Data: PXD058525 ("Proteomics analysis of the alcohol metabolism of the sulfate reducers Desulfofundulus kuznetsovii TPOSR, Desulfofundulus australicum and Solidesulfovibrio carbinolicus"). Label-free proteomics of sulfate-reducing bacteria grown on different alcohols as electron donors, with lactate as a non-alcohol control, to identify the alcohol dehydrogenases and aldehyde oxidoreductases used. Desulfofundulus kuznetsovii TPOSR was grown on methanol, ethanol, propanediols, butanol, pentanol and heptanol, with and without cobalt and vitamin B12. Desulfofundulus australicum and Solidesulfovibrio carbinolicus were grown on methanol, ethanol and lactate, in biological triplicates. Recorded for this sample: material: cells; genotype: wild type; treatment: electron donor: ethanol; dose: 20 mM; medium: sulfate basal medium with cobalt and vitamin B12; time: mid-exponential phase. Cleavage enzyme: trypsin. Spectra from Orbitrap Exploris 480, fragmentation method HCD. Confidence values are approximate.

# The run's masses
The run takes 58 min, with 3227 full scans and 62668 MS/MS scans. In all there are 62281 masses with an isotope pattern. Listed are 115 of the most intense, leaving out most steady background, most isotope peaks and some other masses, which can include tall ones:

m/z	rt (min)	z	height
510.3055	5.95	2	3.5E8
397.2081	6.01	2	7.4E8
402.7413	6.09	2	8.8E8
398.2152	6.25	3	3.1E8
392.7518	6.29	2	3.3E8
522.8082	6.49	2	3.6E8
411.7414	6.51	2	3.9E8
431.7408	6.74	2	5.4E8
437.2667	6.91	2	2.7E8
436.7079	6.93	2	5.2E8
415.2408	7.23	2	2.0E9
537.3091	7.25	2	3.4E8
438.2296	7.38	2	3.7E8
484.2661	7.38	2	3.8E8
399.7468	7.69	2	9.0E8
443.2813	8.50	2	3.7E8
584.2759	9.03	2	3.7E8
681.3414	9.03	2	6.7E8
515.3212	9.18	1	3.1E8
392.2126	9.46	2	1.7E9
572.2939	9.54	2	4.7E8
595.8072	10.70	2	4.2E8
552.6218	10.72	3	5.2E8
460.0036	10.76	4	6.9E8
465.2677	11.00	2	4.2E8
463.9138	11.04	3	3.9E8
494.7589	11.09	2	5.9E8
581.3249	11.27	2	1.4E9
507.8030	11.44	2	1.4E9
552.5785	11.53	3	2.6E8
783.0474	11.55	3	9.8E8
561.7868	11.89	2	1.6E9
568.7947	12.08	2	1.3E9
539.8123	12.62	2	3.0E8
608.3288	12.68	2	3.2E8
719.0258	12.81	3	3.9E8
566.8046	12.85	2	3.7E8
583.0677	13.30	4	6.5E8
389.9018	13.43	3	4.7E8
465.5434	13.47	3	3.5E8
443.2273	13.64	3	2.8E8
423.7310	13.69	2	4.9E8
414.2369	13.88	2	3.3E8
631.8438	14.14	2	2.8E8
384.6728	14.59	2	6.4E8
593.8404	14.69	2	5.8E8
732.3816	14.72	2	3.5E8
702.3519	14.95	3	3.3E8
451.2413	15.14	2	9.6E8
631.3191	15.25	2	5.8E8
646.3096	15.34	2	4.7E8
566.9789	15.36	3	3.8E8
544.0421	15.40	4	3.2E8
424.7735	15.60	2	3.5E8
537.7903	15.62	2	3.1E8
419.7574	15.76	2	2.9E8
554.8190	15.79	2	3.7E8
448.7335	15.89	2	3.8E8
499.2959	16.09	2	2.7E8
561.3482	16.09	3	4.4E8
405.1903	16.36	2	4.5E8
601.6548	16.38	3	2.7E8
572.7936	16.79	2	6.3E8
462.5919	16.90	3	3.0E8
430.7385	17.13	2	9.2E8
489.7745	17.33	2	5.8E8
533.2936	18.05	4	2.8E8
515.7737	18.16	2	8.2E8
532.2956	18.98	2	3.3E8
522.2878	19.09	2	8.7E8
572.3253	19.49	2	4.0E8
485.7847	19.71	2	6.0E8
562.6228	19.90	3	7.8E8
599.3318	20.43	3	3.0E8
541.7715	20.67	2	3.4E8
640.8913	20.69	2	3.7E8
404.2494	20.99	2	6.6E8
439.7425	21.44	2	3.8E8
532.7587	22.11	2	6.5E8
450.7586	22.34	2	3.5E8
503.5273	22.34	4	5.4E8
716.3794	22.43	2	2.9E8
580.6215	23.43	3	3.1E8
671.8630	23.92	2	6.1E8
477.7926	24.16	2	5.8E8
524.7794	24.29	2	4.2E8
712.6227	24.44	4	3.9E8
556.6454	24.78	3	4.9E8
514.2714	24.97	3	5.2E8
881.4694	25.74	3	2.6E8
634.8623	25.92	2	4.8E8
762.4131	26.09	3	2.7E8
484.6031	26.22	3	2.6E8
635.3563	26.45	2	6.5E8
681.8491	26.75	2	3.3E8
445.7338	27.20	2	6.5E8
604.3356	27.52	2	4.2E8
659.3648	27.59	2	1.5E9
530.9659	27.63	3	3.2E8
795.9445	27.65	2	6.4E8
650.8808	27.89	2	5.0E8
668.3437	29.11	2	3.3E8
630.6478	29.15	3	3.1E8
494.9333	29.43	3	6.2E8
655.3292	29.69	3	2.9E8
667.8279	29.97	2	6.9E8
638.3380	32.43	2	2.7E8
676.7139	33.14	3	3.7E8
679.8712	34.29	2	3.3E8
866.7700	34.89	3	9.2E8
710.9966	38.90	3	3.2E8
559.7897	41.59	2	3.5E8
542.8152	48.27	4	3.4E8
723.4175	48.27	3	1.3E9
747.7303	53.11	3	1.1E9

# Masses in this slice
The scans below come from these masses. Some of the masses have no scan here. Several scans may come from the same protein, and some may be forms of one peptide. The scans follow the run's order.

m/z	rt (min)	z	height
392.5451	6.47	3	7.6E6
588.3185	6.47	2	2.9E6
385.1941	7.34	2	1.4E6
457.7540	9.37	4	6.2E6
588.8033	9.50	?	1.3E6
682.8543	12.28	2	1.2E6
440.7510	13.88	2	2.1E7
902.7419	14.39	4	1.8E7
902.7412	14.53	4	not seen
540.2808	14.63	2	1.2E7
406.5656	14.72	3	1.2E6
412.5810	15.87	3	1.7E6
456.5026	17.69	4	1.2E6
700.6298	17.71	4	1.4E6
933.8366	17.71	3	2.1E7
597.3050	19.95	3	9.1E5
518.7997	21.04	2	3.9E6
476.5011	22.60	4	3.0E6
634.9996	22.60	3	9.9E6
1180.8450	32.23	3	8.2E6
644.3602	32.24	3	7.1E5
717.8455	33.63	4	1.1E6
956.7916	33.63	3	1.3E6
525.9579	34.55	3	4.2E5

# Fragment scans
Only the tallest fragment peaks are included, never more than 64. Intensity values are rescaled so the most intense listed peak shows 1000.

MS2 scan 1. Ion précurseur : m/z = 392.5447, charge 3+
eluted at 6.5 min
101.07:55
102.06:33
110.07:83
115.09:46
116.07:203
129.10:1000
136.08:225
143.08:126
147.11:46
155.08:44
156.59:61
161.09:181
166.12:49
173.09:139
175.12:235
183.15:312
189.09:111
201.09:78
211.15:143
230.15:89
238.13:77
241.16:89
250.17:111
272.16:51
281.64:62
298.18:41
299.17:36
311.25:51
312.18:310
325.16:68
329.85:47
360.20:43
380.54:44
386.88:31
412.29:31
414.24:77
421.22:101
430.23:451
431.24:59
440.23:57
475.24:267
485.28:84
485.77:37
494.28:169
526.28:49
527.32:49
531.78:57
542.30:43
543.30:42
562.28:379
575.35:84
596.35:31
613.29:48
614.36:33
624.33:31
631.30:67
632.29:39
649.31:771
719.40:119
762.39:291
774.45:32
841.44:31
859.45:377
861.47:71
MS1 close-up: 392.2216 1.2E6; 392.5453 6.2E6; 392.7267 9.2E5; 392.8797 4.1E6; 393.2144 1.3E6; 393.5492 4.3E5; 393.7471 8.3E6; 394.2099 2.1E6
Candidate sequences:
  STKPLSSYHR [very strong, 99%]
Protein: RNA-binding protein KhpB (khpB, A0A4P6HI69, Solidesulfovibrio carbinolicus)
Peak labels: 110.07 -> imm(H) | 136.08 -> imm(Y) | 156.59 -> y2(2+) | 161.09 -> a2 | 175.12 -> y1 | 183.15 -> internal-PL-CO | 189.09 -> b2 | 211.15 -> internal-PL | 230.15 -> internal-TK | 238.13 -> y3(2+) | 281.64 -> y4(2+) | 298.18 -> internal-PLS | 299.17 -> b3-H2O | 312.18 -> y2 | 325.16 -> y5(2+) | 329.85 -> y8(3+) | 421.22 -> y7-H2O(2+) | 430.23 -> y7(2+) | 475.24 -> y3 | 485.77 -> y8-NH3(2+) | 494.28 -> y8(2+) | 527.32 -> b5 | 562.28 -> y4 | 596.35 -> b6-H2O | 614.36 -> b6 | 631.30 -> y5-H2O | 632.29 -> y5-NH3 | 649.31 -> y5 | 762.39 -> y6 | 841.44 -> y7-H2O | 859.45 -> y7

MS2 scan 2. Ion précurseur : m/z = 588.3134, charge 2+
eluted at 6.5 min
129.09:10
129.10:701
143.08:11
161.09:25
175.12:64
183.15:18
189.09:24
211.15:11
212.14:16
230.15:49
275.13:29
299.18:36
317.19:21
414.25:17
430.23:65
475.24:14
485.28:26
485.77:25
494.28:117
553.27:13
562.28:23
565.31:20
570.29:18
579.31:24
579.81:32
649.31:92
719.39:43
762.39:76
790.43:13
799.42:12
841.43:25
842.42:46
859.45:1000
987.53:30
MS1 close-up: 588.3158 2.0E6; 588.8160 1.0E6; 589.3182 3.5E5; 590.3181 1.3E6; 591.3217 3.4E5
The same neutral mass as scan 1, at another charge and at about the same time. Shared peaks include scan 1's y1, y3, y4, y5, y6, y7, y7(2+) and y8(2+).
Candidate sequences:
  STKPLSSYHR [very strong, 99%]
Protein: RNA-binding protein KhpB (khpB, A0A4P6HI69, Solidesulfovibrio carbinolicus)
Peak labels: 161.09 -> a2 | 175.12 -> y1 | 183.15 -> internal-PL-CO | 189.09 -> b2 | 211.15 -> internal-PL | 212.14 -> internal-TK-H2O | 230.15 -> internal-TK | 299.18 -> b3-H2O | 317.19 -> b3 | 430.23 -> y7(2+) | 475.24 -> y3 | 485.77 -> y8-NH3(2+) | 494.28 -> y8(2+) | 562.28 -> y4 | 579.31 -> p-H2O(2+) | 579.81 -> p-H2O(2+) M+1 | 649.31 -> y5 | 762.39 -> y6 | 841.43 -> y7-H2O | 842.42 -> y7-NH3 | 859.45 -> y7 | 987.53 -> y8

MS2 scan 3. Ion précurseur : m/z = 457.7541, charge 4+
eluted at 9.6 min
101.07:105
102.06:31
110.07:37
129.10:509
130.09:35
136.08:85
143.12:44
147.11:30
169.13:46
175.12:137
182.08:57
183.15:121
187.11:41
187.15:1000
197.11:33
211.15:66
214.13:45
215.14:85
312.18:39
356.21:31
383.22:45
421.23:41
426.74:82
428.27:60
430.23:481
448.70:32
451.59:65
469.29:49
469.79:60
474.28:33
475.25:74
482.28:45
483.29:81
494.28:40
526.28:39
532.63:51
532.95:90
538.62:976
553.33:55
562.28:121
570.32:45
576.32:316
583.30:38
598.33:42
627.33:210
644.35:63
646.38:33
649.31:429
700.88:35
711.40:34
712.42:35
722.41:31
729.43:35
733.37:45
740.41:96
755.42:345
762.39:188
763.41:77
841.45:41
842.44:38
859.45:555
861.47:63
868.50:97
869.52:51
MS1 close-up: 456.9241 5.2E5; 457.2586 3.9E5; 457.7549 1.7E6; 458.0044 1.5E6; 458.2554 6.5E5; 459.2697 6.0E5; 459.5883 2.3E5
Relative to scan 1, the neutral mass is about 652.38 Da heavier. Recurring here: scan 1's y2, y3, y4, y5, y6, y7, y7(2+) and y8(2+). Moved by the same mass: that scan's b2 to 841.45 (b8 here).
Candidate sequences:
  TLGRPQSTKPLSSYHR [very strong, 99%]
Protein: RNA-binding protein KhpB (khpB, A0A4P6HI69, Solidesulfovibrio carbinolicus)
Peak labels: 101.07 -> imm(Q) | 110.07 -> imm(H) | 136.08 -> imm(Y) | 175.12 -> y1 | 183.15 -> internal-PL-CO | 187.15 -> a2 | 211.15 -> internal-PL | 214.13 -> internal-GR | 215.14 -> b2 | 312.18 -> y2 | 356.21 -> b10(3+) | 421.23 -> b8(2+) | 428.27 -> b4 | 430.23 -> y7(2+) | 475.25 -> y3 | 494.28 -> y8(2+) | 538.62 -> y14(3+) | 562.28 -> y4 | 576.32 -> y15(3+) | 649.31 -> y5 | 700.88 -> y12(2+) | 712.42 -> a7 | 722.41 -> b7-H2O | 740.41 -> b7 | 762.39 -> y6 | 841.45 -> b8 | 859.45 -> y7

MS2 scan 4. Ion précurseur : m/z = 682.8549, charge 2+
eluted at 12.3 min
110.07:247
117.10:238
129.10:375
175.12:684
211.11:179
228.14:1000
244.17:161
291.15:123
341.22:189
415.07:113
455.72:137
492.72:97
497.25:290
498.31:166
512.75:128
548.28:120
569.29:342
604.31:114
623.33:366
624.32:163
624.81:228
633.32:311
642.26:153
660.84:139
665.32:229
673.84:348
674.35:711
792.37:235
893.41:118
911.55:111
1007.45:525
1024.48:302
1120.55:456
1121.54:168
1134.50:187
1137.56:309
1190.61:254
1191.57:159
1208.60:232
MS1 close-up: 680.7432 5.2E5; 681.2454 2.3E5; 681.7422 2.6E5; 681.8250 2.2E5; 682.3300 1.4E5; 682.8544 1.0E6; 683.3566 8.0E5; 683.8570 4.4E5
Candidate sequences:
  VQINTGEYRER [strong, 95%]
Protein: RNA-binding protein KhpB (khpB, A0A4P6HI69, Solidesulfovibrio carbinolicus)
Peak labels: 175.12 -> y1 | 211.11 -> b2-NH3 | 228.14 -> b2 | 341.22 -> b3 | 455.72 -> y7(2+) | 512.75 -> y8(2+) | 569.29 -> y9(2+) | 623.33 -> y4 | 624.32 -> y10-H2O(2+) | 624.81 -> y10-NH3(2+) | 633.32 -> y10(2+) | 673.84 -> p-H2O(2+) | 792.37 -> y6-NH3 | 893.41 -> y7-NH3 | 1007.45 -> y8-NH3 | 1024.48 -> y8 | 1137.56 -> y9

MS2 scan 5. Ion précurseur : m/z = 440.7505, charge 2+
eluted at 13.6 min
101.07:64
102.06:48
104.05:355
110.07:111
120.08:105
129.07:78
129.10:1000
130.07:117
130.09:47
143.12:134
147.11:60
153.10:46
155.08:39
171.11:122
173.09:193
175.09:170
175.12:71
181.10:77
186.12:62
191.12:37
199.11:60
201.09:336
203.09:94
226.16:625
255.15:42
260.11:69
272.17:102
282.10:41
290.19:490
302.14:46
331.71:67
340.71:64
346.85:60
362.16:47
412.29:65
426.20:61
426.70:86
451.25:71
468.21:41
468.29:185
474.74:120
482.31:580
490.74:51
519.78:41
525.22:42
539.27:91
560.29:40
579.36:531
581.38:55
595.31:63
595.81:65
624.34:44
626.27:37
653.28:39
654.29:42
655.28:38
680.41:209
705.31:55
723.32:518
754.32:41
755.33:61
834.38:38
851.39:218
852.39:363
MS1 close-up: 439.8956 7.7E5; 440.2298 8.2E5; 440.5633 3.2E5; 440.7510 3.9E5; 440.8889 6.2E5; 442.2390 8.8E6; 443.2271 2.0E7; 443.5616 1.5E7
Candidate sequences:
  AETPPLPR [very strong, 98%]
Protein: RNA-binding protein KhpB (khpB, A0A4P6HI69, Solidesulfovibrio carbinolicus)
Peak labels: 102.06 -> imm(E) | 173.09 -> a2 | 175.12 -> y1 | 201.09 -> b2 | 255.15 -> y2-NH3 | 272.17 -> y2 | 290.19 -> y5(2+) | 302.14 -> b3 | 331.71 -> y6-H2O(2+) | 340.71 -> y6(2+) | 482.31 -> y4 | 579.36 -> y5 | 680.41 -> y6

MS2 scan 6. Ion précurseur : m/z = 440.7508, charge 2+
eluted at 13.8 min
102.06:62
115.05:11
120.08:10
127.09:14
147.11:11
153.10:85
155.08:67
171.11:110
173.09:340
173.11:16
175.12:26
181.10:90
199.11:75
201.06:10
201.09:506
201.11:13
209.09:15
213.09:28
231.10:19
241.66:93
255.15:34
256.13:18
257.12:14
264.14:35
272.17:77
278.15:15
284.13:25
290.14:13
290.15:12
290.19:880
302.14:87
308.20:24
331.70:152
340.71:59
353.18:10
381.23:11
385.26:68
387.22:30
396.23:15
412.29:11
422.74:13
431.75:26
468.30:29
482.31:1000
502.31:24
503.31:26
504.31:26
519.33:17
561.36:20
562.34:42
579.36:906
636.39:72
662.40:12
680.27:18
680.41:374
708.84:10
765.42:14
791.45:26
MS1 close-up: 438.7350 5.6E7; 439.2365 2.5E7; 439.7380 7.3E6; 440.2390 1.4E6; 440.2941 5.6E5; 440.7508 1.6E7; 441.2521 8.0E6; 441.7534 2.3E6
The same precursor as scan 5 and at about the same time. Shared peaks include that scan's b3, y1, y2, y4, y5, y5(2+), y6 and y6(2+).
Candidate sequences:
  AETPPLPR [very strong, 99%]
Protein: RNA-binding protein KhpB (khpB, A0A4P6HI69, Solidesulfovibrio carbinolicus)
Peak labels: 102.06 -> imm(E) | 171.11 -> internal-TP-CO | 173.09 -> a2 | 175.12 -> y1 | 181.10 -> internal-TP-H2O | 199.11 -> internal-TP | 201.09 -> b2 | 213.09 -> internal-ET-H2O | 231.10 -> internal-ET | 241.66 -> y4(2+) | 255.15 -> y2-NH3 | 272.17 -> y2 | 284.13 -> b3-H2O | 290.19 -> y5(2+) | 302.14 -> b3 | 308.20 -> internal-PPL | 331.70 -> y6-H2O(2+) | 340.71 -> y6(2+) | 385.26 -> y3 | 396.23 -> y7-H2O(2+) | 431.75 -> p-H2O(2+) | 482.31 -> y4 | 562.34 -> y5-NH3 | 579.36 -> y5 | 662.40 -> y6-H2O | 680.41 -> y6 | 791.45 -> y7-H2O

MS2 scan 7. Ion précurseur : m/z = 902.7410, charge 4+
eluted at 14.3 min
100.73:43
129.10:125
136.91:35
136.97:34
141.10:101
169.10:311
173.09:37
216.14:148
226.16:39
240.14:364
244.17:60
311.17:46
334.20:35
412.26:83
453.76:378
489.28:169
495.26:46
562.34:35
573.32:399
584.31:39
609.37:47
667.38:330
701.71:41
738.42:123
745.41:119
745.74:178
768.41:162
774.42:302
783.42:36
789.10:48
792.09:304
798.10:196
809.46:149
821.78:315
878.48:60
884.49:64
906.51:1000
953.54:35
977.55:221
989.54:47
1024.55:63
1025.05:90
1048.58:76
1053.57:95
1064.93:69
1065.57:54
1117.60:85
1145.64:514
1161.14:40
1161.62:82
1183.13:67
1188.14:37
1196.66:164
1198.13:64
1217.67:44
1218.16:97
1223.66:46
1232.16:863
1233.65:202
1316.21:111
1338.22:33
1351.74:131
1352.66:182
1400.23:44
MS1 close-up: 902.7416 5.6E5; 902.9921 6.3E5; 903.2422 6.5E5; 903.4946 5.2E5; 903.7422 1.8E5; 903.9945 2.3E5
Candidate sequences:
  AESKPAPKPAPAPVEDRPAPVQSAAPAAPAAPSAPAPK [very strong, 99%]
Protein: RNA-binding protein KhpB (khpB, A0A4P6HI69, Solidesulfovibrio carbinolicus)
Peak labels: 129.10 -> y1-H2O | 141.10 -> internal-PA-CO | 169.10 -> internal-PA | 173.09 -> a2 | 216.14 -> internal-SK | 226.16 -> y2-H2O | 240.14 -> internal-APA | 244.17 -> y2 | 311.17 -> internal-AAPA | 334.20 -> y7(2+) | 412.26 -> y4 | 453.76 -> b9(2+) | 489.28 -> b10(2+) | 495.26 -> b5-H2O | 562.34 -> internal-PAPKPA | 573.32 -> b12(2+) | 584.31 -> b6 | 667.38 -> y7 | 738.42 -> y8 | 745.41 -> b22(3+) | 745.74 -> b22(3+) M+1 | 774.42 -> b23(3+) | 798.10 -> b24(3+) | 809.46 -> b8 | 821.78 -> b25(3+) | 906.51 -> b9 | 977.55 -> b10 | 1048.58 -> y12 | 1053.57 -> b21(2+) | 1064.93 -> y34(3+) | 1117.60 -> b22(2+) | 1145.64 -> b12 | 1161.14 -> b23(2+) | 1188.14 -> b24-NH3(2+) | 1196.66 -> b24(2+) | 1223.66 -> b25-NH3(2+) | 1232.16 -> b25(2+) | 1316.21 -> b27(2+) | 1351.74 -> b28(2+)

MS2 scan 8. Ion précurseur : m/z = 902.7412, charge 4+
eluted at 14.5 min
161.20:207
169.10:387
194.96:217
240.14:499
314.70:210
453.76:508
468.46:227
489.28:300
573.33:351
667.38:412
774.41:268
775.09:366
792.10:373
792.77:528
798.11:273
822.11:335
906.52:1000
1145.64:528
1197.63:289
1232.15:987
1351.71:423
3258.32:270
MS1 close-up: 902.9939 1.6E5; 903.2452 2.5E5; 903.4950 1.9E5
Same precursor as scan 7 and at about the same time. Recurring here: that scan's b10(2+), b12, b12(2+), b23(3+), b24(3+), b25(2+), b28(2+) and y7.
Candidate sequences:
  AESKPAPKPAPAPVEDRPAPVQSAAPAAPAAPSAPAPK [weak, 60%]
  none of these [weak, 40%]
Protein: RNA-binding protein KhpB (khpB, A0A4P6HI69, Solidesulfovibrio carbinolicus), if the peptide is right
Peak labels: 169.10 -> internal-PA | 240.14 -> internal-APA | 453.76 -> b9(2+) | 489.28 -> b10(2+) | 573.33 -> b12(2+) | 667.38 -> y7 | 774.41 -> b23(3+) | 798.11 -> b24(3+) | 906.52 -> b9 | 1145.64 -> b12 | 1232.15 -> b25(2+) | 1351.71 -> b28(2+)

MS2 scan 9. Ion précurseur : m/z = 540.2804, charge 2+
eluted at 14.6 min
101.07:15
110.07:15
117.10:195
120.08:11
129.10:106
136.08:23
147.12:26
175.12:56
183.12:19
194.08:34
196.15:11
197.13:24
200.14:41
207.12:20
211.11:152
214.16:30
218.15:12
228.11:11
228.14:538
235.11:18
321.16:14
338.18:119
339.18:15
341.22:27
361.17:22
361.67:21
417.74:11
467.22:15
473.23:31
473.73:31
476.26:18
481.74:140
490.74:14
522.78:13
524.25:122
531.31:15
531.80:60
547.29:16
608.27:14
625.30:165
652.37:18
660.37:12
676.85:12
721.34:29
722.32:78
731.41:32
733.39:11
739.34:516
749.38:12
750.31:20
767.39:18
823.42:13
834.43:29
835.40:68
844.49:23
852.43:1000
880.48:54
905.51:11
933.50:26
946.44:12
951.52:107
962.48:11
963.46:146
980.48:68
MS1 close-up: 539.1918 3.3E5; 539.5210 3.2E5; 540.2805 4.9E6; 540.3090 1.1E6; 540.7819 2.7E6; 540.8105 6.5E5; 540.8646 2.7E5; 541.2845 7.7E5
Compared with scan 4, this peptide measures about 285.15 Da lighter. The peaks in common include scan 4's b2, b3 and y1. Moved by the same mass, divided by the ion's charge: that scan's y4 to 338.18 (y2 here), y8 to 739.34 (y6 here), y9 to 852.43 (y7 here), y10(2+) to 490.74 (y8(2+) here).
Candidate sequences:
  VQINTGEYR [very strong, 99%]
Protein: RNA-binding protein KhpB (khpB, A0A4P6HI69, Solidesulfovibrio carbinolicus)
Peak labels: 101.07 -> imm(Q) | 136.08 -> imm(Y) | 175.12 -> y1 | 200.14 -> a2 | 211.11 -> b2-NH3 | 228.14 -> b2 | 321.16 -> y2-NH3 | 338.18 -> y2 | 341.22 -> b3 | 361.17 -> y6-H2O(2+) | 467.22 -> y3 | 481.74 -> y8-H2O(2+) | 490.74 -> y8(2+) | 524.25 -> y4 | 608.27 -> y5-NH3 | 625.30 -> y5 | 721.34 -> y6-H2O | 722.32 -> y6-NH3 | 739.34 -> y6 | 835.40 -> y7-NH3 | 852.43 -> y7 | 962.48 -> y8-H2O | 963.46 -> y8-NH3 | 980.48 -> y8

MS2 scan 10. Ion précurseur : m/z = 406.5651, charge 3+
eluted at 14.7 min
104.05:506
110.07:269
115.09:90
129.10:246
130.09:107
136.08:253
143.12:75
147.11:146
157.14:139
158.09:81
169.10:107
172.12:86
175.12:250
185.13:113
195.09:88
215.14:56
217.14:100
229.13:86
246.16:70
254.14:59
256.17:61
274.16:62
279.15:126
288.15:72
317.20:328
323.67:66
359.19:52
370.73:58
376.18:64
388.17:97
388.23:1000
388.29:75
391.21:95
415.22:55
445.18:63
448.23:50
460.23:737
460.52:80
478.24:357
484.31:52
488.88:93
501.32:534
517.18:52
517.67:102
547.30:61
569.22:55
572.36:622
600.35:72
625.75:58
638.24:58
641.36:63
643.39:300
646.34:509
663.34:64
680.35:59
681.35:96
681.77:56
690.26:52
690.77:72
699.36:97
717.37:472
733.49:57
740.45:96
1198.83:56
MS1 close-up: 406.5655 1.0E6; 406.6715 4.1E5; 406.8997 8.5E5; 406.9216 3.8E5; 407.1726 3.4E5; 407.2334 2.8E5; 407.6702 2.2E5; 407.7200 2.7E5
Candidate sequences:
  HGPVSPAALAAAR [very strong, 99%]
Protein: Anti-anti-sigma factor (C3Y92_08810, A0A4P6I0Q2, Solidesulfovibrio carbinolicus)
Peak labels: 110.07 -> imm(H) | 157.14 -> internal-AL-CO | 158.09 -> y1-NH3 | 169.10 -> internal-PA | 175.12 -> y1 | 185.13 -> internal-AL | 195.09 -> b2 | 229.13 -> y2-NH3 | 246.16 -> y2 | 256.17 -> internal-AAL | 279.15 -> b6-H2O(2+) | 288.15 -> b6(2+) | 317.20 -> y3 | 323.67 -> b7(2+) | 359.19 -> b8(2+) | 370.73 -> y8(2+) | 388.23 -> y4 | 391.21 -> b4 | 460.23 -> b5-H2O | 478.24 -> b5 | 501.32 -> y5 | 572.36 -> y6 | 643.39 -> y7 | 646.34 -> b7 | 699.36 -> b8-H2O | 717.37 -> b8 | 740.45 -> y8

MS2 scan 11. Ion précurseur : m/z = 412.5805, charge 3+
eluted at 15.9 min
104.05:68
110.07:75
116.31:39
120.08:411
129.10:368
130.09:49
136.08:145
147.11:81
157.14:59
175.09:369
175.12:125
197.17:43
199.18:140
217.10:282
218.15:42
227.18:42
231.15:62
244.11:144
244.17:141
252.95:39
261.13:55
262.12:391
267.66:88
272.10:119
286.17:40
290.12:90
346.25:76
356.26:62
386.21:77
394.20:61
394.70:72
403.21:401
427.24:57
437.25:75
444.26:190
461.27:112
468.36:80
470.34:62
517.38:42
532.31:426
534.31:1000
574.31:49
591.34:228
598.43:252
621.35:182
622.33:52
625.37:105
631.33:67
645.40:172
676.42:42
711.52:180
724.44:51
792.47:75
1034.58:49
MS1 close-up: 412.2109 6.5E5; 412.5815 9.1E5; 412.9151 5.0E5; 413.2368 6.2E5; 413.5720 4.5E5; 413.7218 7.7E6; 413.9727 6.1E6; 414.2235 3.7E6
Candidate sequences:
  KMAIFLADKAK [very strong, 99%]
Protein: RNA-binding protein KhpB (khpB, A0A4P6HI69, Solidesulfovibrio carbinolicus)
Peak labels: 104.05 -> imm(M) | 120.08 -> imm(F) | 129.10 -> y1-H2O | 130.09 -> y1-NH3 | 147.11 -> y1 | 218.15 -> y2 | 346.25 -> y3 | 386.21 -> internal-ADKA | 427.24 -> b4-NH3 | 461.27 -> y4 | 532.31 -> y5 | 574.31 -> b5-NH3 | 591.34 -> b5 | 645.40 -> y6 | 792.47 -> y7
Likely co-fragmented peptide: ILKILPK/2 at m/z 412.80, with 227.18 -> b2 | 244.17 -> y2 | 468.36 -> b4 | 470.34 -> y4 | 598.43 -> y5 | 711.52 -> y6

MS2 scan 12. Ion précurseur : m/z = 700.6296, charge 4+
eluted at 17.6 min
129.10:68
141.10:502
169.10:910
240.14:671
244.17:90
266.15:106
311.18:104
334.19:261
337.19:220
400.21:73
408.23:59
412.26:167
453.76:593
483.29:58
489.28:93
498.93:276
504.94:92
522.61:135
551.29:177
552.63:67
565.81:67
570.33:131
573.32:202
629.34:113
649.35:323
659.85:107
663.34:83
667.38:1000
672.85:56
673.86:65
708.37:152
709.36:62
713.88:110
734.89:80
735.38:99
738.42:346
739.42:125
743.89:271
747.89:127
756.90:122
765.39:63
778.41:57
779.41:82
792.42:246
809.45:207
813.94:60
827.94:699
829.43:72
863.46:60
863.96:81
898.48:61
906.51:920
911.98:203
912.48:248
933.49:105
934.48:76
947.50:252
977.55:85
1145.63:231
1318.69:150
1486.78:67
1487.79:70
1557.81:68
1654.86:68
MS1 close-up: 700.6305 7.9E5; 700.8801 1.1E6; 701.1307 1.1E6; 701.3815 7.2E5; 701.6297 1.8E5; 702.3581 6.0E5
Relative to scan 7, the neutral mass is about 808.45 Da lighter. Recurring here: that scan's y2, y4, y7, y7(2+) and y8. Moved by the same mass, divided by the ion's charge: scan 7's b10 to 169.10 (b2 here), b12 to 337.19 (b4 here), b21(2+) to 649.35 (b13(2+) here), b23(2+) to 756.90 (b15(2+) here), b24(2+) to 792.42 (b16(2+) here).
Candidate sequences:
  PAPAPVEDRPAPVQSAAPAAPAAPSAPAPK [very strong, 99%]
Protein: RNA-binding protein KhpB (khpB, A0A4P6HI69, Solidesulfovibrio carbinolicus)
Peak labels: 129.10 -> y1-H2O | 141.10 -> a2 | 169.10 -> b2 | 240.14 -> internal-APA | 244.17 -> y2 | 266.15 -> b3 | 311.18 -> internal-AAPA | 334.19 -> y7(2+) | 337.19 -> b4 | 408.23 -> internal-PAAPA | 412.26 -> y4 | 453.76 -> y10(2+) | 483.29 -> y5 | 489.28 -> y11(2+) | 551.29 -> b11(2+) | 570.33 -> y6 | 573.32 -> y13(2+) | 649.35 -> b13(2+) | 667.38 -> y7 | 738.42 -> y8 | 747.89 -> b15-H2O(2+) | 756.90 -> b15(2+) | 792.42 -> b16(2+) | 809.45 -> y9 | 827.94 -> b17(2+) | 906.51 -> y10 | 911.98 -> b19(2+) | 912.48 -> b19(2+) M+1 | 933.49 -> b9 | 947.50 -> b20(2+) | 977.55 -> y11 | 1145.63 -> y13 | 1318.69 -> b29-NH3(2+) | 1654.86 -> b17

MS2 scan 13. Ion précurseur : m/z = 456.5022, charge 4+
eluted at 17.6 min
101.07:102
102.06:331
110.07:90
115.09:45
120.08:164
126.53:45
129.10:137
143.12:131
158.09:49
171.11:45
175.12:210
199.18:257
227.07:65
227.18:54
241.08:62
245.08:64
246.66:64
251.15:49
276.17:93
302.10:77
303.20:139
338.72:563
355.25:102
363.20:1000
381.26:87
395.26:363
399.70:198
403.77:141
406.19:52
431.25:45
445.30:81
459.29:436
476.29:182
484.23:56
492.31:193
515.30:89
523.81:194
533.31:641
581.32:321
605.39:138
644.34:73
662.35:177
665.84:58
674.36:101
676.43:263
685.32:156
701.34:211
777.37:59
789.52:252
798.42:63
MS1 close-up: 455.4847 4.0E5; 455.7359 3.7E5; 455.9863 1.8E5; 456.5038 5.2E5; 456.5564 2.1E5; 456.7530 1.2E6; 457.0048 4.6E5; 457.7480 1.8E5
Candidate sequences:
  RVVHLALQEDEGISTR [very strong, 99%]
Protein: RNA-binding protein KhpB (khpB, A0A4P6HI69, Solidesulfovibrio carbinolicus)
Peak labels: 101.07 -> imm(Q) | 102.06 -> imm(E) | 110.07 -> imm(H) | 120.08 -> b2-NH3(2+) | 143.12 -> internal-GI-CO | 158.09 -> y1-NH3 | 171.11 -> internal-GI | 175.12 -> y1 | 227.07 -> internal-ED-H2O | 245.08 -> internal-ED | 246.66 -> b4(2+) | 251.15 -> internal-HL | 276.17 -> y2 | 302.10 -> internal-DEG | 303.20 -> b5(2+) | 338.72 -> b6(2+) | 355.25 -> b3 | 363.20 -> y3 | 395.26 -> b7(2+) | 459.29 -> b8(2+) | 476.29 -> y4 | 492.31 -> b4 | 515.30 -> y5-H2O | 523.81 -> b9(2+) | 533.31 -> y5 | 581.32 -> b10(2+) | 605.39 -> b5 | 644.34 -> y6-H2O | 662.35 -> y6 | 674.36 -> b12(2+) | 676.43 -> b6 | 777.37 -> y7 | 789.52 -> b7

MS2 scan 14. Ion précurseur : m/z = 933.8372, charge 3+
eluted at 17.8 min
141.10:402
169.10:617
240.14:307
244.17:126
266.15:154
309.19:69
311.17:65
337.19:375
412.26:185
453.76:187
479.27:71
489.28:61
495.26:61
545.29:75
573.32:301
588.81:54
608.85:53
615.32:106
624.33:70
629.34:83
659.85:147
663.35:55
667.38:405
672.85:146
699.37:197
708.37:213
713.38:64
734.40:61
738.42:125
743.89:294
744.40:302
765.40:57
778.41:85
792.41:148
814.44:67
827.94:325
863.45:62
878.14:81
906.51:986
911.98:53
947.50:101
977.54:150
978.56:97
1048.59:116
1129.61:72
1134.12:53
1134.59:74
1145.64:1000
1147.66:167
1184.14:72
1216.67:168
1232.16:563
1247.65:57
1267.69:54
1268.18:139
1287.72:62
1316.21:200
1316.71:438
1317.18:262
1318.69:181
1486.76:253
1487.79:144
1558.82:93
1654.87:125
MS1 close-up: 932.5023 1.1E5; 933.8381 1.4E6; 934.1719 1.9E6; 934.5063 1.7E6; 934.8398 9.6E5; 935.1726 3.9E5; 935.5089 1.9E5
Same neutral mass as scan 12, at another charge and at about the same time. Shared peaks include scan 12's y7, y8, y10, y10(2+), y11, y11(2+), y13 and y13(2+).
Candidate sequences:
  PAPAPVEDRPAPVQSAAPAAPAAPSAPAPK [strong, 90%]
Protein: RNA-binding protein KhpB (khpB, A0A4P6HI69, Solidesulfovibrio carbinolicus)
Peak labels: 141.10 -> a2 | 169.10 -> b2 | 240.14 -> internal-APA | 244.17 -> y2 | 266.15 -> b3 | 309.19 -> a4 | 311.17 -> internal-AAPA | 337.19 -> b4 | 412.26 -> y4 | 453.76 -> y10(2+) | 479.27 -> internal-PAAPAA | 489.28 -> y11(2+) | 495.26 -> internal-PAAPSA | 573.32 -> y13(2+) | 608.85 -> y14(2+) | 667.38 -> y7 | 713.38 -> b14(2+) | 738.42 -> y8 | 792.41 -> b16(2+) | 827.94 -> b17(2+) | 906.51 -> y10 | 911.98 -> b19(2+) | 947.50 -> b20(2+) | 977.54 -> y11 | 1048.59 -> y12 | 1145.64 -> y13 | 1216.67 -> y14 | 1232.16 -> y26(2+) | 1267.69 -> y27(2+) | 1268.18 -> y27(2+) M+1 | 1287.72 -> y15 | 1316.21 -> y28(2+) | 1316.71 -> y28(2+) M+1 | 1318.69 -> b29-NH3(2+) | 1654.87 -> b17

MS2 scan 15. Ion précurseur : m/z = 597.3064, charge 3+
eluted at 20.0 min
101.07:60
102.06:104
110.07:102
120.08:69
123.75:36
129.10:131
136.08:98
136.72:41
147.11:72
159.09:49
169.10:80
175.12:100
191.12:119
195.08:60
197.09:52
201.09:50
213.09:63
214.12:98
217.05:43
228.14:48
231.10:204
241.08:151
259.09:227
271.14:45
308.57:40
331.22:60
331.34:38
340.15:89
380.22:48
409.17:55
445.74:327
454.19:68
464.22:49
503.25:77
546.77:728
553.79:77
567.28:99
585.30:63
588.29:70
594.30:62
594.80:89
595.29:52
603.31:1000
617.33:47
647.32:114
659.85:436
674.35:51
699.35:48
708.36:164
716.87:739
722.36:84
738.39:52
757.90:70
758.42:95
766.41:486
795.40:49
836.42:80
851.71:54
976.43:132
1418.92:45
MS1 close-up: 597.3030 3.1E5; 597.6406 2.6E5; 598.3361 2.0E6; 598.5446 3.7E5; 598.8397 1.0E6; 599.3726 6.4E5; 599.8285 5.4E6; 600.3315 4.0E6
Candidate sequences:
  EEVNLLSDMGGKGERR [very strong, 99%]
Protein: RNA-binding protein KhpB (khpB, A0A4P6HI69, Solidesulfovibrio carbinolicus)
Peak labels: 102.06 -> a1 | 175.12 -> y1 | 214.12 -> internal-VN | 228.14 -> internal-NL | 231.10 -> a2 | 241.08 -> b2-H2O | 259.09 -> b2 | 331.22 -> y2 | 340.15 -> b3-H2O | 380.22 -> y7(2+) | 445.74 -> y8(2+) | 454.19 -> b4-H2O | 503.25 -> y9(2+) | 546.77 -> y10(2+) | 567.28 -> b5-H2O | 594.30 -> y11-H2O(2+) | 594.80 -> y11-NH3(2+) | 603.31 -> y11(2+) | 659.85 -> y12(2+) | 708.36 -> y13-NH3(2+) | 716.87 -> y13(2+) | 757.90 -> y14-NH3(2+) | 766.41 -> y14(2+)

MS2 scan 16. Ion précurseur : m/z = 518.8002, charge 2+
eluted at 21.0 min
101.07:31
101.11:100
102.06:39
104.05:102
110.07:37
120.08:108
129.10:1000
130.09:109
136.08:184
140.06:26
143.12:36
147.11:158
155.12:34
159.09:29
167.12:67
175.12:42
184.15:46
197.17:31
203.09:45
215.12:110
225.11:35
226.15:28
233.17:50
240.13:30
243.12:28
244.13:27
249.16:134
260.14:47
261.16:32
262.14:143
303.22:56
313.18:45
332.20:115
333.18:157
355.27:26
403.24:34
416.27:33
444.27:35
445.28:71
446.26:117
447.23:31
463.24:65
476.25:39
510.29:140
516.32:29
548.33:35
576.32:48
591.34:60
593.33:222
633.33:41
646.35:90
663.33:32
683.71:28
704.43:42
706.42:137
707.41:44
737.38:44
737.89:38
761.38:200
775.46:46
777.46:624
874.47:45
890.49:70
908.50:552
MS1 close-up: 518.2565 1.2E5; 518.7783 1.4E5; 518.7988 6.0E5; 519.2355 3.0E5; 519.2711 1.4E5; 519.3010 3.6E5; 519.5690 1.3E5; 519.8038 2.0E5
Compared with scan 11, this peptide measures about 199.13 Da lighter. Recurring here: scan 11's b5 and y1. Shifted by that mass: that scan's y4 to 262.14 (y2 here), y5 to 333.18 (y3 here), y6 to 446.26 (y4 here), y7 to 593.33 (y5 here).
Candidate sequences:
  KMAIFLADK [very strong, 99%]
Protein: RNA-binding protein KhpB (khpB, A0A4P6HI69, Solidesulfovibrio carbinolicus)
Peak labels: 101.11 -> a1 | 104.05 -> imm(M) | 120.08 -> imm(F) | 129.10 -> y1-H2O | 130.09 -> y1-NH3 | 147.11 -> y1 | 203.09 -> internal-MA | 215.12 -> y4-NH3(2+) | 233.17 -> internal-IF-CO | 243.12 -> b2-NH3 | 244.13 -> y2-H2O | 260.14 -> b2 | 261.16 -> internal-IF | 262.14 -> y2 | 313.18 -> b3-H2O | 332.20 -> internal-AIF | 333.18 -> y3 | 416.27 -> a4 | 444.27 -> b4 | 445.28 -> internal-AIFL | 446.26 -> y4 | 447.23 -> internal-FLAD | 463.24 -> internal-MAIF | 510.29 -> p-NH3(2+) | 576.32 -> y5-NH3 | 591.34 -> b5 | 593.33 -> y5 | 704.43 -> b6 | 706.42 -> y6 | 775.46 -> b7 | 777.46 -> y7 | 890.49 -> b8 | 908.50 -> y8

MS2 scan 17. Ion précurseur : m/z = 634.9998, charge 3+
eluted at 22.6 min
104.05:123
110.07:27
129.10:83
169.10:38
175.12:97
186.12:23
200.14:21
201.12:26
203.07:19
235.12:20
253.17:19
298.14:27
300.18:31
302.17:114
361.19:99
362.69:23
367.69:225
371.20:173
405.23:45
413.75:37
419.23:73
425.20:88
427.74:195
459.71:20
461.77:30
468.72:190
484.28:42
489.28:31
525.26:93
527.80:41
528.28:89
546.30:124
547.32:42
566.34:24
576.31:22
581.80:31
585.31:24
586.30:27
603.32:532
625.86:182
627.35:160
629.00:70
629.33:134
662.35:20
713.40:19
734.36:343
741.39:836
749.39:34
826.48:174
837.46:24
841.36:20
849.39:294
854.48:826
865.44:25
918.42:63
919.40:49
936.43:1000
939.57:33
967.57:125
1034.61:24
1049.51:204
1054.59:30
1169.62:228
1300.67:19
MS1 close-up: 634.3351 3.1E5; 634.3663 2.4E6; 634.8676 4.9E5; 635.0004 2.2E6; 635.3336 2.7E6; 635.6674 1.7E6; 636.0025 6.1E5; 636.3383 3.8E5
Candidate sequences:
  LREEVNLLSDMGGKGER [very strong, 99%]
Protein: RNA-binding protein KhpB (khpB, A0A4P6HI69, Solidesulfovibrio carbinolicus)
Peak labels: 104.05 -> imm(M) | 175.12 -> y1 | 186.12 -> internal-GK | 201.12 -> internal-LS | 203.07 -> internal-SD | 253.17 -> b2-NH3 | 302.17 -> y6(2+) | 361.19 -> y3 | 362.69 -> b6-NH3(2+) | 367.69 -> y7(2+) | 371.20 -> b6(2+) | 419.23 -> b7-NH3(2+) | 425.20 -> y8(2+) | 427.74 -> b7(2+) | 459.71 -> y9-H2O(2+) | 468.72 -> y9(2+) | 484.28 -> b8(2+) | 489.28 -> y4 | 525.26 -> y10(2+) | 527.80 -> b9(2+) | 528.28 -> b4 | 546.30 -> y5 | 576.31 -> b10-H2O(2+) | 581.80 -> y11(2+) | 585.31 -> b10(2+) | 586.30 -> y6-NH3 | 603.32 -> y6 | 627.35 -> b5 | 629.00 -> p-H2O(3+) | 629.33 -> p-NH3(3+) | 713.40 -> a6 | 734.36 -> y7 | 741.39 -> b6 | 826.48 -> a7 | 837.46 -> b7-NH3 | 849.39 -> y8 | 854.48 -> b7 | 918.42 -> y9-H2O | 919.40 -> y9-NH3 | 936.43 -> y9 | 939.57 -> a8 | 967.57 -> b8 | 1049.51 -> y10 | 1054.59 -> b9 | 1169.62 -> b10 | 1300.67 -> b11

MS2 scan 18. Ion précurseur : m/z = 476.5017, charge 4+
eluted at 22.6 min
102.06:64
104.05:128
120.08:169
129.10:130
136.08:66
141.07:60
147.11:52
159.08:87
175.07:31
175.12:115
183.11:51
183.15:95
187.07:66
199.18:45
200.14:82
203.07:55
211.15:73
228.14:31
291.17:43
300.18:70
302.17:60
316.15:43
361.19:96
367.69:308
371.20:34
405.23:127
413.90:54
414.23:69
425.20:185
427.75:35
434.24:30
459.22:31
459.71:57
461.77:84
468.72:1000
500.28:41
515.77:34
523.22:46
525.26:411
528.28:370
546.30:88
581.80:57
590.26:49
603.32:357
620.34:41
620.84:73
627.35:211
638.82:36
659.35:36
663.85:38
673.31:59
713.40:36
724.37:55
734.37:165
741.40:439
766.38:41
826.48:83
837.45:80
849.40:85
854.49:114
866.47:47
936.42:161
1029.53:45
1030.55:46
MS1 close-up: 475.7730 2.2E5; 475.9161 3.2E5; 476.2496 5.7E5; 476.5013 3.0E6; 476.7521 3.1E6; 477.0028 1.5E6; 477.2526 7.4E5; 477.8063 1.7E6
The same neutral mass as scan 17, at another charge and at about the same time. The peaks in common include that scan's y7, y7(2+), y8, y8(2+), y9, y9(2+), y10(2+) and y11(2+).
Candidate sequences:
  LREEVNLLSDMGGKGER [very strong, 99%]
Protein: RNA-binding protein KhpB (khpB, A0A4P6HI69, Solidesulfovibrio carbinolicus)
Peak labels: 102.06 -> imm(E) | 104.05 -> imm(M) | 159.08 -> internal-GE-CO | 175.07 -> internal-SD-CO | 175.12 -> y1 | 187.07 -> internal-GE | 200.14 -> internal-NL-CO | 203.07 -> internal-SD | 228.14 -> internal-NL | 302.17 -> y6(2+) | 316.15 -> internal-LSD | 361.19 -> y3 | 367.69 -> y7(2+) | 371.20 -> b6(2+) | 425.20 -> y8(2+) | 427.75 -> b7(2+) | 459.71 -> y9-H2O(2+) | 468.72 -> y9(2+) | 500.28 -> a4 | 525.26 -> y10(2+) | 528.28 -> b4 | 546.30 -> y5 | 581.80 -> y11(2+) | 603.32 -> y6 | 627.35 -> b5 | 638.82 -> y12(2+) | 724.37 -> b6-NH3 | 734.37 -> y7 | 741.40 -> b6 | 826.48 -> a7 | 837.45 -> b7-NH3 | 849.40 -> y8 | 854.49 -> b7 | 936.42 -> y9

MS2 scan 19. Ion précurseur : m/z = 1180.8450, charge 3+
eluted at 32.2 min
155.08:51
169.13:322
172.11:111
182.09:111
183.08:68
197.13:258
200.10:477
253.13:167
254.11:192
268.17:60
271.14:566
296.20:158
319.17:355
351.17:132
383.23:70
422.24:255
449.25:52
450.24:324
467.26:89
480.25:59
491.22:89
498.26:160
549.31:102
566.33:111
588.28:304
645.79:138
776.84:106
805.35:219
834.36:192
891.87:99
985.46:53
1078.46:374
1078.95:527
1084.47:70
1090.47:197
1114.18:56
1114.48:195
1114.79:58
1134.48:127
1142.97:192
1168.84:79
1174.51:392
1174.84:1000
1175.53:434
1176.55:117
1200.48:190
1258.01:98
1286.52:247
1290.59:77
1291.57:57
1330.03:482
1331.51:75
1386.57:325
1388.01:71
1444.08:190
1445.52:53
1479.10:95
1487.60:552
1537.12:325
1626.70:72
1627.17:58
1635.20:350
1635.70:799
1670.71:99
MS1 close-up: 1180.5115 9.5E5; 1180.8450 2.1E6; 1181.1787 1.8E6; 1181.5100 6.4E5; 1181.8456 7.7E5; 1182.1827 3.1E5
Candidate sequences:
  QAAPVVSDLSGDDEPFEDDFDDVRDQGEGDSGR at M+1 [very strong, 99%]
Protein: RNA-binding protein KhpB (khpB, A0A4P6HI69, Solidesulfovibrio carbinolicus)
Peak labels: 169.13 -> internal-PV-CO | 172.11 -> a2 | 182.09 -> b2-H2O | 183.08 -> b2-NH3 | 197.13 -> internal-PV | 200.10 -> b2 | 253.13 -> b3-H2O | 254.11 -> b3-NH3 | 268.17 -> internal-APV | 271.14 -> b3 | 296.20 -> internal-PVV | 319.17 -> y3 | 351.17 -> b4-NH3 | 383.23 -> internal-PVVS | 449.25 -> b5-H2O | 450.24 -> b5-NH3 | 467.26 -> b5 | 491.22 -> y5 | 498.26 -> internal-PVVSD | 549.31 -> b6-NH3 | 566.33 -> b6 | 588.28 -> y11(2+) | 645.79 -> y12(2+) | 776.84 -> y14(2+) | 805.35 -> y8 | 834.36 -> y15(2+) | 891.87 -> y16(2+) | 1078.46 -> y19(2+) | 1090.47 -> y30(3+) | 1134.48 -> y20-NH3(2+) | 1142.97 -> y20(2+) | 1174.51 -> p-H2O(3+) | 1174.84 -> p-NH3(3+) | 1200.48 -> y21(2+) | 1258.01 -> y22(2+) | 1286.52 -> y23(2+) | 1290.59 -> y12 | 1330.03 -> y24(2+) | 1386.57 -> y25(2+) | 1444.08 -> y26(2+) | 1479.10 -> y27-NH3(2+) | 1487.60 -> y27(2+) | 1537.12 -> y28(2+) | 1626.70 -> y30-NH3(2+) | 1635.20 -> y30(2+) | 1635.70 -> y30(2+) M+1 | 1670.71 -> y31(2+)

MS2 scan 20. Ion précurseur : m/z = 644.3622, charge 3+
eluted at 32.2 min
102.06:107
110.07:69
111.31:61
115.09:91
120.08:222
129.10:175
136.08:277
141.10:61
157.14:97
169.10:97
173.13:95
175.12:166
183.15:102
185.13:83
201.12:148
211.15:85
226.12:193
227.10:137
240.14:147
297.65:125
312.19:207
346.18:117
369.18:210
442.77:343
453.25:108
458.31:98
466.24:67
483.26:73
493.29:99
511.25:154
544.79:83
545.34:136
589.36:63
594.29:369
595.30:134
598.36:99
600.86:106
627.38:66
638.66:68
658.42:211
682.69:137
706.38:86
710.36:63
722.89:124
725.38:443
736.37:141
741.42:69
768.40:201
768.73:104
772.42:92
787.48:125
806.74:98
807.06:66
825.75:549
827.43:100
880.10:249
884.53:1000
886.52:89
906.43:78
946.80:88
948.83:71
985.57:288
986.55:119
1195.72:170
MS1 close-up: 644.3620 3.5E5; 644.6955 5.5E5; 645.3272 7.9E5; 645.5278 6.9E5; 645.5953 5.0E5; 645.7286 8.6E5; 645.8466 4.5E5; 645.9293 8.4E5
Candidate sequences:
  AAPAAEPQPLTPELSAIVR [very strong, 99%]
Protein: RNA-binding protein KhpB (khpB, A0A4P6HI69, Solidesulfovibrio carbinolicus)
Peak labels: 102.06 -> imm(E) | 115.09 -> a2 | 175.12 -> y1 | 240.14 -> b3 | 312.19 -> internal-PLT | 369.18 -> internal-PAAE | 442.77 -> y8(2+) | 458.31 -> y4 | 483.26 -> a6 | 493.29 -> y9(2+) | 511.25 -> b6 | 545.34 -> y5 | 589.36 -> y11-H2O(2+) | 594.29 -> internal-PAAEPQ | 598.36 -> y11(2+) | 658.42 -> y6 | 736.37 -> b8 | 787.48 -> y7 | 884.53 -> y8 | 985.57 -> y9 | 1195.72 -> y11

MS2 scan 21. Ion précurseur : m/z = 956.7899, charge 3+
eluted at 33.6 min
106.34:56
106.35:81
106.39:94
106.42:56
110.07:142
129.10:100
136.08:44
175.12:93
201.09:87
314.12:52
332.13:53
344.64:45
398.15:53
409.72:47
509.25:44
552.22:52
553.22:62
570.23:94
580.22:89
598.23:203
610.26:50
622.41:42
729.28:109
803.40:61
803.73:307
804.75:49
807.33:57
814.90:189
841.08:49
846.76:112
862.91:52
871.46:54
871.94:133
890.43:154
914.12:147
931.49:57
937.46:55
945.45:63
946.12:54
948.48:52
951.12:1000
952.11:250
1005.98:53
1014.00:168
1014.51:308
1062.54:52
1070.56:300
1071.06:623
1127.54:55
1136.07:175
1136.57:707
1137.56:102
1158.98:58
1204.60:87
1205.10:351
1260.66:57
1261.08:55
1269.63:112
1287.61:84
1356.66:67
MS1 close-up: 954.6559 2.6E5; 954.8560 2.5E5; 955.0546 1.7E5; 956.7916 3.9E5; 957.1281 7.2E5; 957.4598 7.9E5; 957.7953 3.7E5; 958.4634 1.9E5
Candidate sequences:
  EAMEHMLDGILGQRPEFEISGHSER [strong, 90%]
Protein: RNA-binding protein KhpB (khpB, A0A4P6HI69, Solidesulfovibrio carbinolicus)
Peak labels: 110.07 -> imm(H) | 175.12 -> y1 | 201.09 -> b2 | 314.12 -> b3-H2O | 332.13 -> b3 | 398.15 -> internal-MEH | 580.22 -> b5-H2O | 598.23 -> b5 | 729.28 -> b6 | 814.90 -> y14(2+) | 951.12 -> p-NH3(3+) | 1014.00 -> y18(2+) | 1014.51 -> y18(2+) M+1 | 1070.56 -> y19(2+) | 1071.06 -> y19(2+) M+1 | 1136.07 -> y20(2+) | 1204.60 -> y21(2+) | 1287.61 -> y11

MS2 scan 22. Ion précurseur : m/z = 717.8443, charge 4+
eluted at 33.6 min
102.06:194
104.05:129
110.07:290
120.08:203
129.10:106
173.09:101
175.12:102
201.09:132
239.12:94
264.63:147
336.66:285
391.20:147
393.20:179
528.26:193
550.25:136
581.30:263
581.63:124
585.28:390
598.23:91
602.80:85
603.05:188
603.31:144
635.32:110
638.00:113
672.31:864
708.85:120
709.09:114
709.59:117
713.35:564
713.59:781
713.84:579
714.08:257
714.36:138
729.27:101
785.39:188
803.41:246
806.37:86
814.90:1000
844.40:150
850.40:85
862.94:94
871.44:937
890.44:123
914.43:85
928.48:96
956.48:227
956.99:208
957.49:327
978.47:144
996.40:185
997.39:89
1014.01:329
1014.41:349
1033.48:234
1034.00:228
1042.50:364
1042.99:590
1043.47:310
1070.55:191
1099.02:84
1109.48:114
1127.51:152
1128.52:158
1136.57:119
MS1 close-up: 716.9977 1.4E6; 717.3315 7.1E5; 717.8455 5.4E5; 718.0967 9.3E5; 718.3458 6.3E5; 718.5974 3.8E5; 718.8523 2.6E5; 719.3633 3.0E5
The same neutral mass as scan 21, at another charge and at about the same time. The peaks in common include scan 21's b2, b5, b6, y1, y14(2+), y18(2+) and y19(2+).
Candidate sequences:
  EAMEHMLDGILGQRPEFEISGHSER [very strong, 99%]
Protein: RNA-binding protein KhpB (khpB, A0A4P6HI69, Solidesulfovibrio carbinolicus)
Peak labels: 102.06 -> a1 | 104.05 -> imm(M) | 110.07 -> imm(H) | 120.08 -> imm(F) | 173.09 -> a2 | 175.12 -> y1 | 201.09 -> b2 | 264.63 -> y4(2+) | 336.66 -> y6(2+) | 391.20 -> y3 | 393.20 -> y7(2+) | 528.26 -> y4 | 581.30 -> y15(3+) | 585.28 -> y5 | 598.23 -> b5 | 638.00 -> y17(3+) | 672.31 -> y6 | 713.35 -> p-H2O(4+) | 713.59 -> p-NH3(4+) | 713.84 -> y12-NH3(2+) | 729.27 -> b6 | 785.39 -> y7 | 803.41 -> y21(3+) | 806.37 -> y14-NH3(2+) | 814.90 -> y14(2+) | 862.94 -> y15-NH3(2+) | 871.44 -> y15(2+) | 914.43 -> y8 | 996.40 -> b9-H2O | 1014.01 -> y18(2+) | 1014.41 -> b9 | 1033.48 -> b18-H2O(2+) | 1042.50 -> b18(2+) | 1070.55 -> y19(2+) | 1099.02 -> b19(2+) | 1109.48 -> b10-H2O | 1127.51 -> b10 | 1128.52 -> b10 M+1

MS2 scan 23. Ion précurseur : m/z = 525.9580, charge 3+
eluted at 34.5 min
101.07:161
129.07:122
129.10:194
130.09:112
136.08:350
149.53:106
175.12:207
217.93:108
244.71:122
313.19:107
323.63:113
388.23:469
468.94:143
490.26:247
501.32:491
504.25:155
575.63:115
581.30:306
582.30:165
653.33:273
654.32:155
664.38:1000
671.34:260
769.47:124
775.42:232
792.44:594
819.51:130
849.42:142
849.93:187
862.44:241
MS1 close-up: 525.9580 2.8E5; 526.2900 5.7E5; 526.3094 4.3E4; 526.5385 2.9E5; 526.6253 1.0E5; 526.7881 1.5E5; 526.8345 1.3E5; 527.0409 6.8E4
Candidate sequences:
  EGQTLAAIQYIVNR [strong, 90%]
Protein: RNA-binding protein KhpB (khpB, A0A4P6HI69, Solidesulfovibrio carbinolicus)
Peak labels: 101.07 -> imm(Q) | 136.08 -> imm(Y) | 175.12 -> y1 | 313.19 -> internal-AIQ | 388.23 -> y3 | 501.32 -> y4 | 582.30 -> b6-H2O | 653.33 -> b7-H2O | 654.32 -> b7-NH3 | 664.38 -> y5 | 671.34 -> b7 | 775.42 -> y6-NH3 | 792.44 -> y6

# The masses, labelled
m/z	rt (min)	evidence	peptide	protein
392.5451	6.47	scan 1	STKPLSSYHR	khpB
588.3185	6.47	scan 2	STKPLSSYHR	khpB
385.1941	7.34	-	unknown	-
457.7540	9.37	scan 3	TLGRPQSTKPLSSYHR	khpB
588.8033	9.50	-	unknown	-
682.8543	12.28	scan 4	VQINTGEYRER	khpB
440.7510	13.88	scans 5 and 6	AETPPLPR	khpB
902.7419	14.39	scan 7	AESKPAPKPAPAPVEDRPAPVQSAAPAAPAAPSAPAPK	khpB
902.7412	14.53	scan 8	AESKPAPKPAPAPVEDRPAPVQSAAPAAPAAPSAPAPK (uncertain)	khpB, if the peptide is right
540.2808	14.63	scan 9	VQINTGEYR	khpB
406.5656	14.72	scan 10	HGPVSPAALAAAR	Anti-anti-sigma factor (A0A4P6I0Q2)
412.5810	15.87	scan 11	KMAIFLADKAK	khpB
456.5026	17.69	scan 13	RVVHLALQEDEGISTR	khpB
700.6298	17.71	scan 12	PAPAPVEDRPAPVQSAAPAAPAAPSAPAPK	khpB
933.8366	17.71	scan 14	PAPAPVEDRPAPVQSAAPAAPAAPSAPAPK	khpB
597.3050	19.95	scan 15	EEVNLLSDMGGKGERR	khpB
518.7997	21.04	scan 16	KMAIFLADK	khpB
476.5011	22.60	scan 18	LREEVNLLSDMGGKGER	khpB
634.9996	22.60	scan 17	LREEVNLLSDMGGKGER	khpB
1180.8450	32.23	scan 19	QAAPVVSDLSGDDEPFEDDFDDVRDQGEGDSGR at M+1	khpB
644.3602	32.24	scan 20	AAPAAEPQPLTPELSAIVR	khpB
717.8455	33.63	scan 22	EAMEHMLDGILGQRPEFEISGHSER	khpB
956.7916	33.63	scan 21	EAMEHMLDGILGQRPEFEISGHSER	khpB
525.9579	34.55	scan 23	EGQTLAAIQYIVNR	khpB

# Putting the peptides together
- Scans 1, 2, 3, 4, 5, 6, 7, 9, 11, 12, 13, 14, 15, 16, 17, 18, 19, 20, 21, 22 and 23: 16 peptides of RNA-binding protein KhpB (khpB, A0A4P6HI69, Solidesulfovibrio carbinolicus). These scans cover residues 57-74, 116-194, 202-245, 263-276, 288-298 and 305-347 of its 374 residues. Scan 8 may belong here too.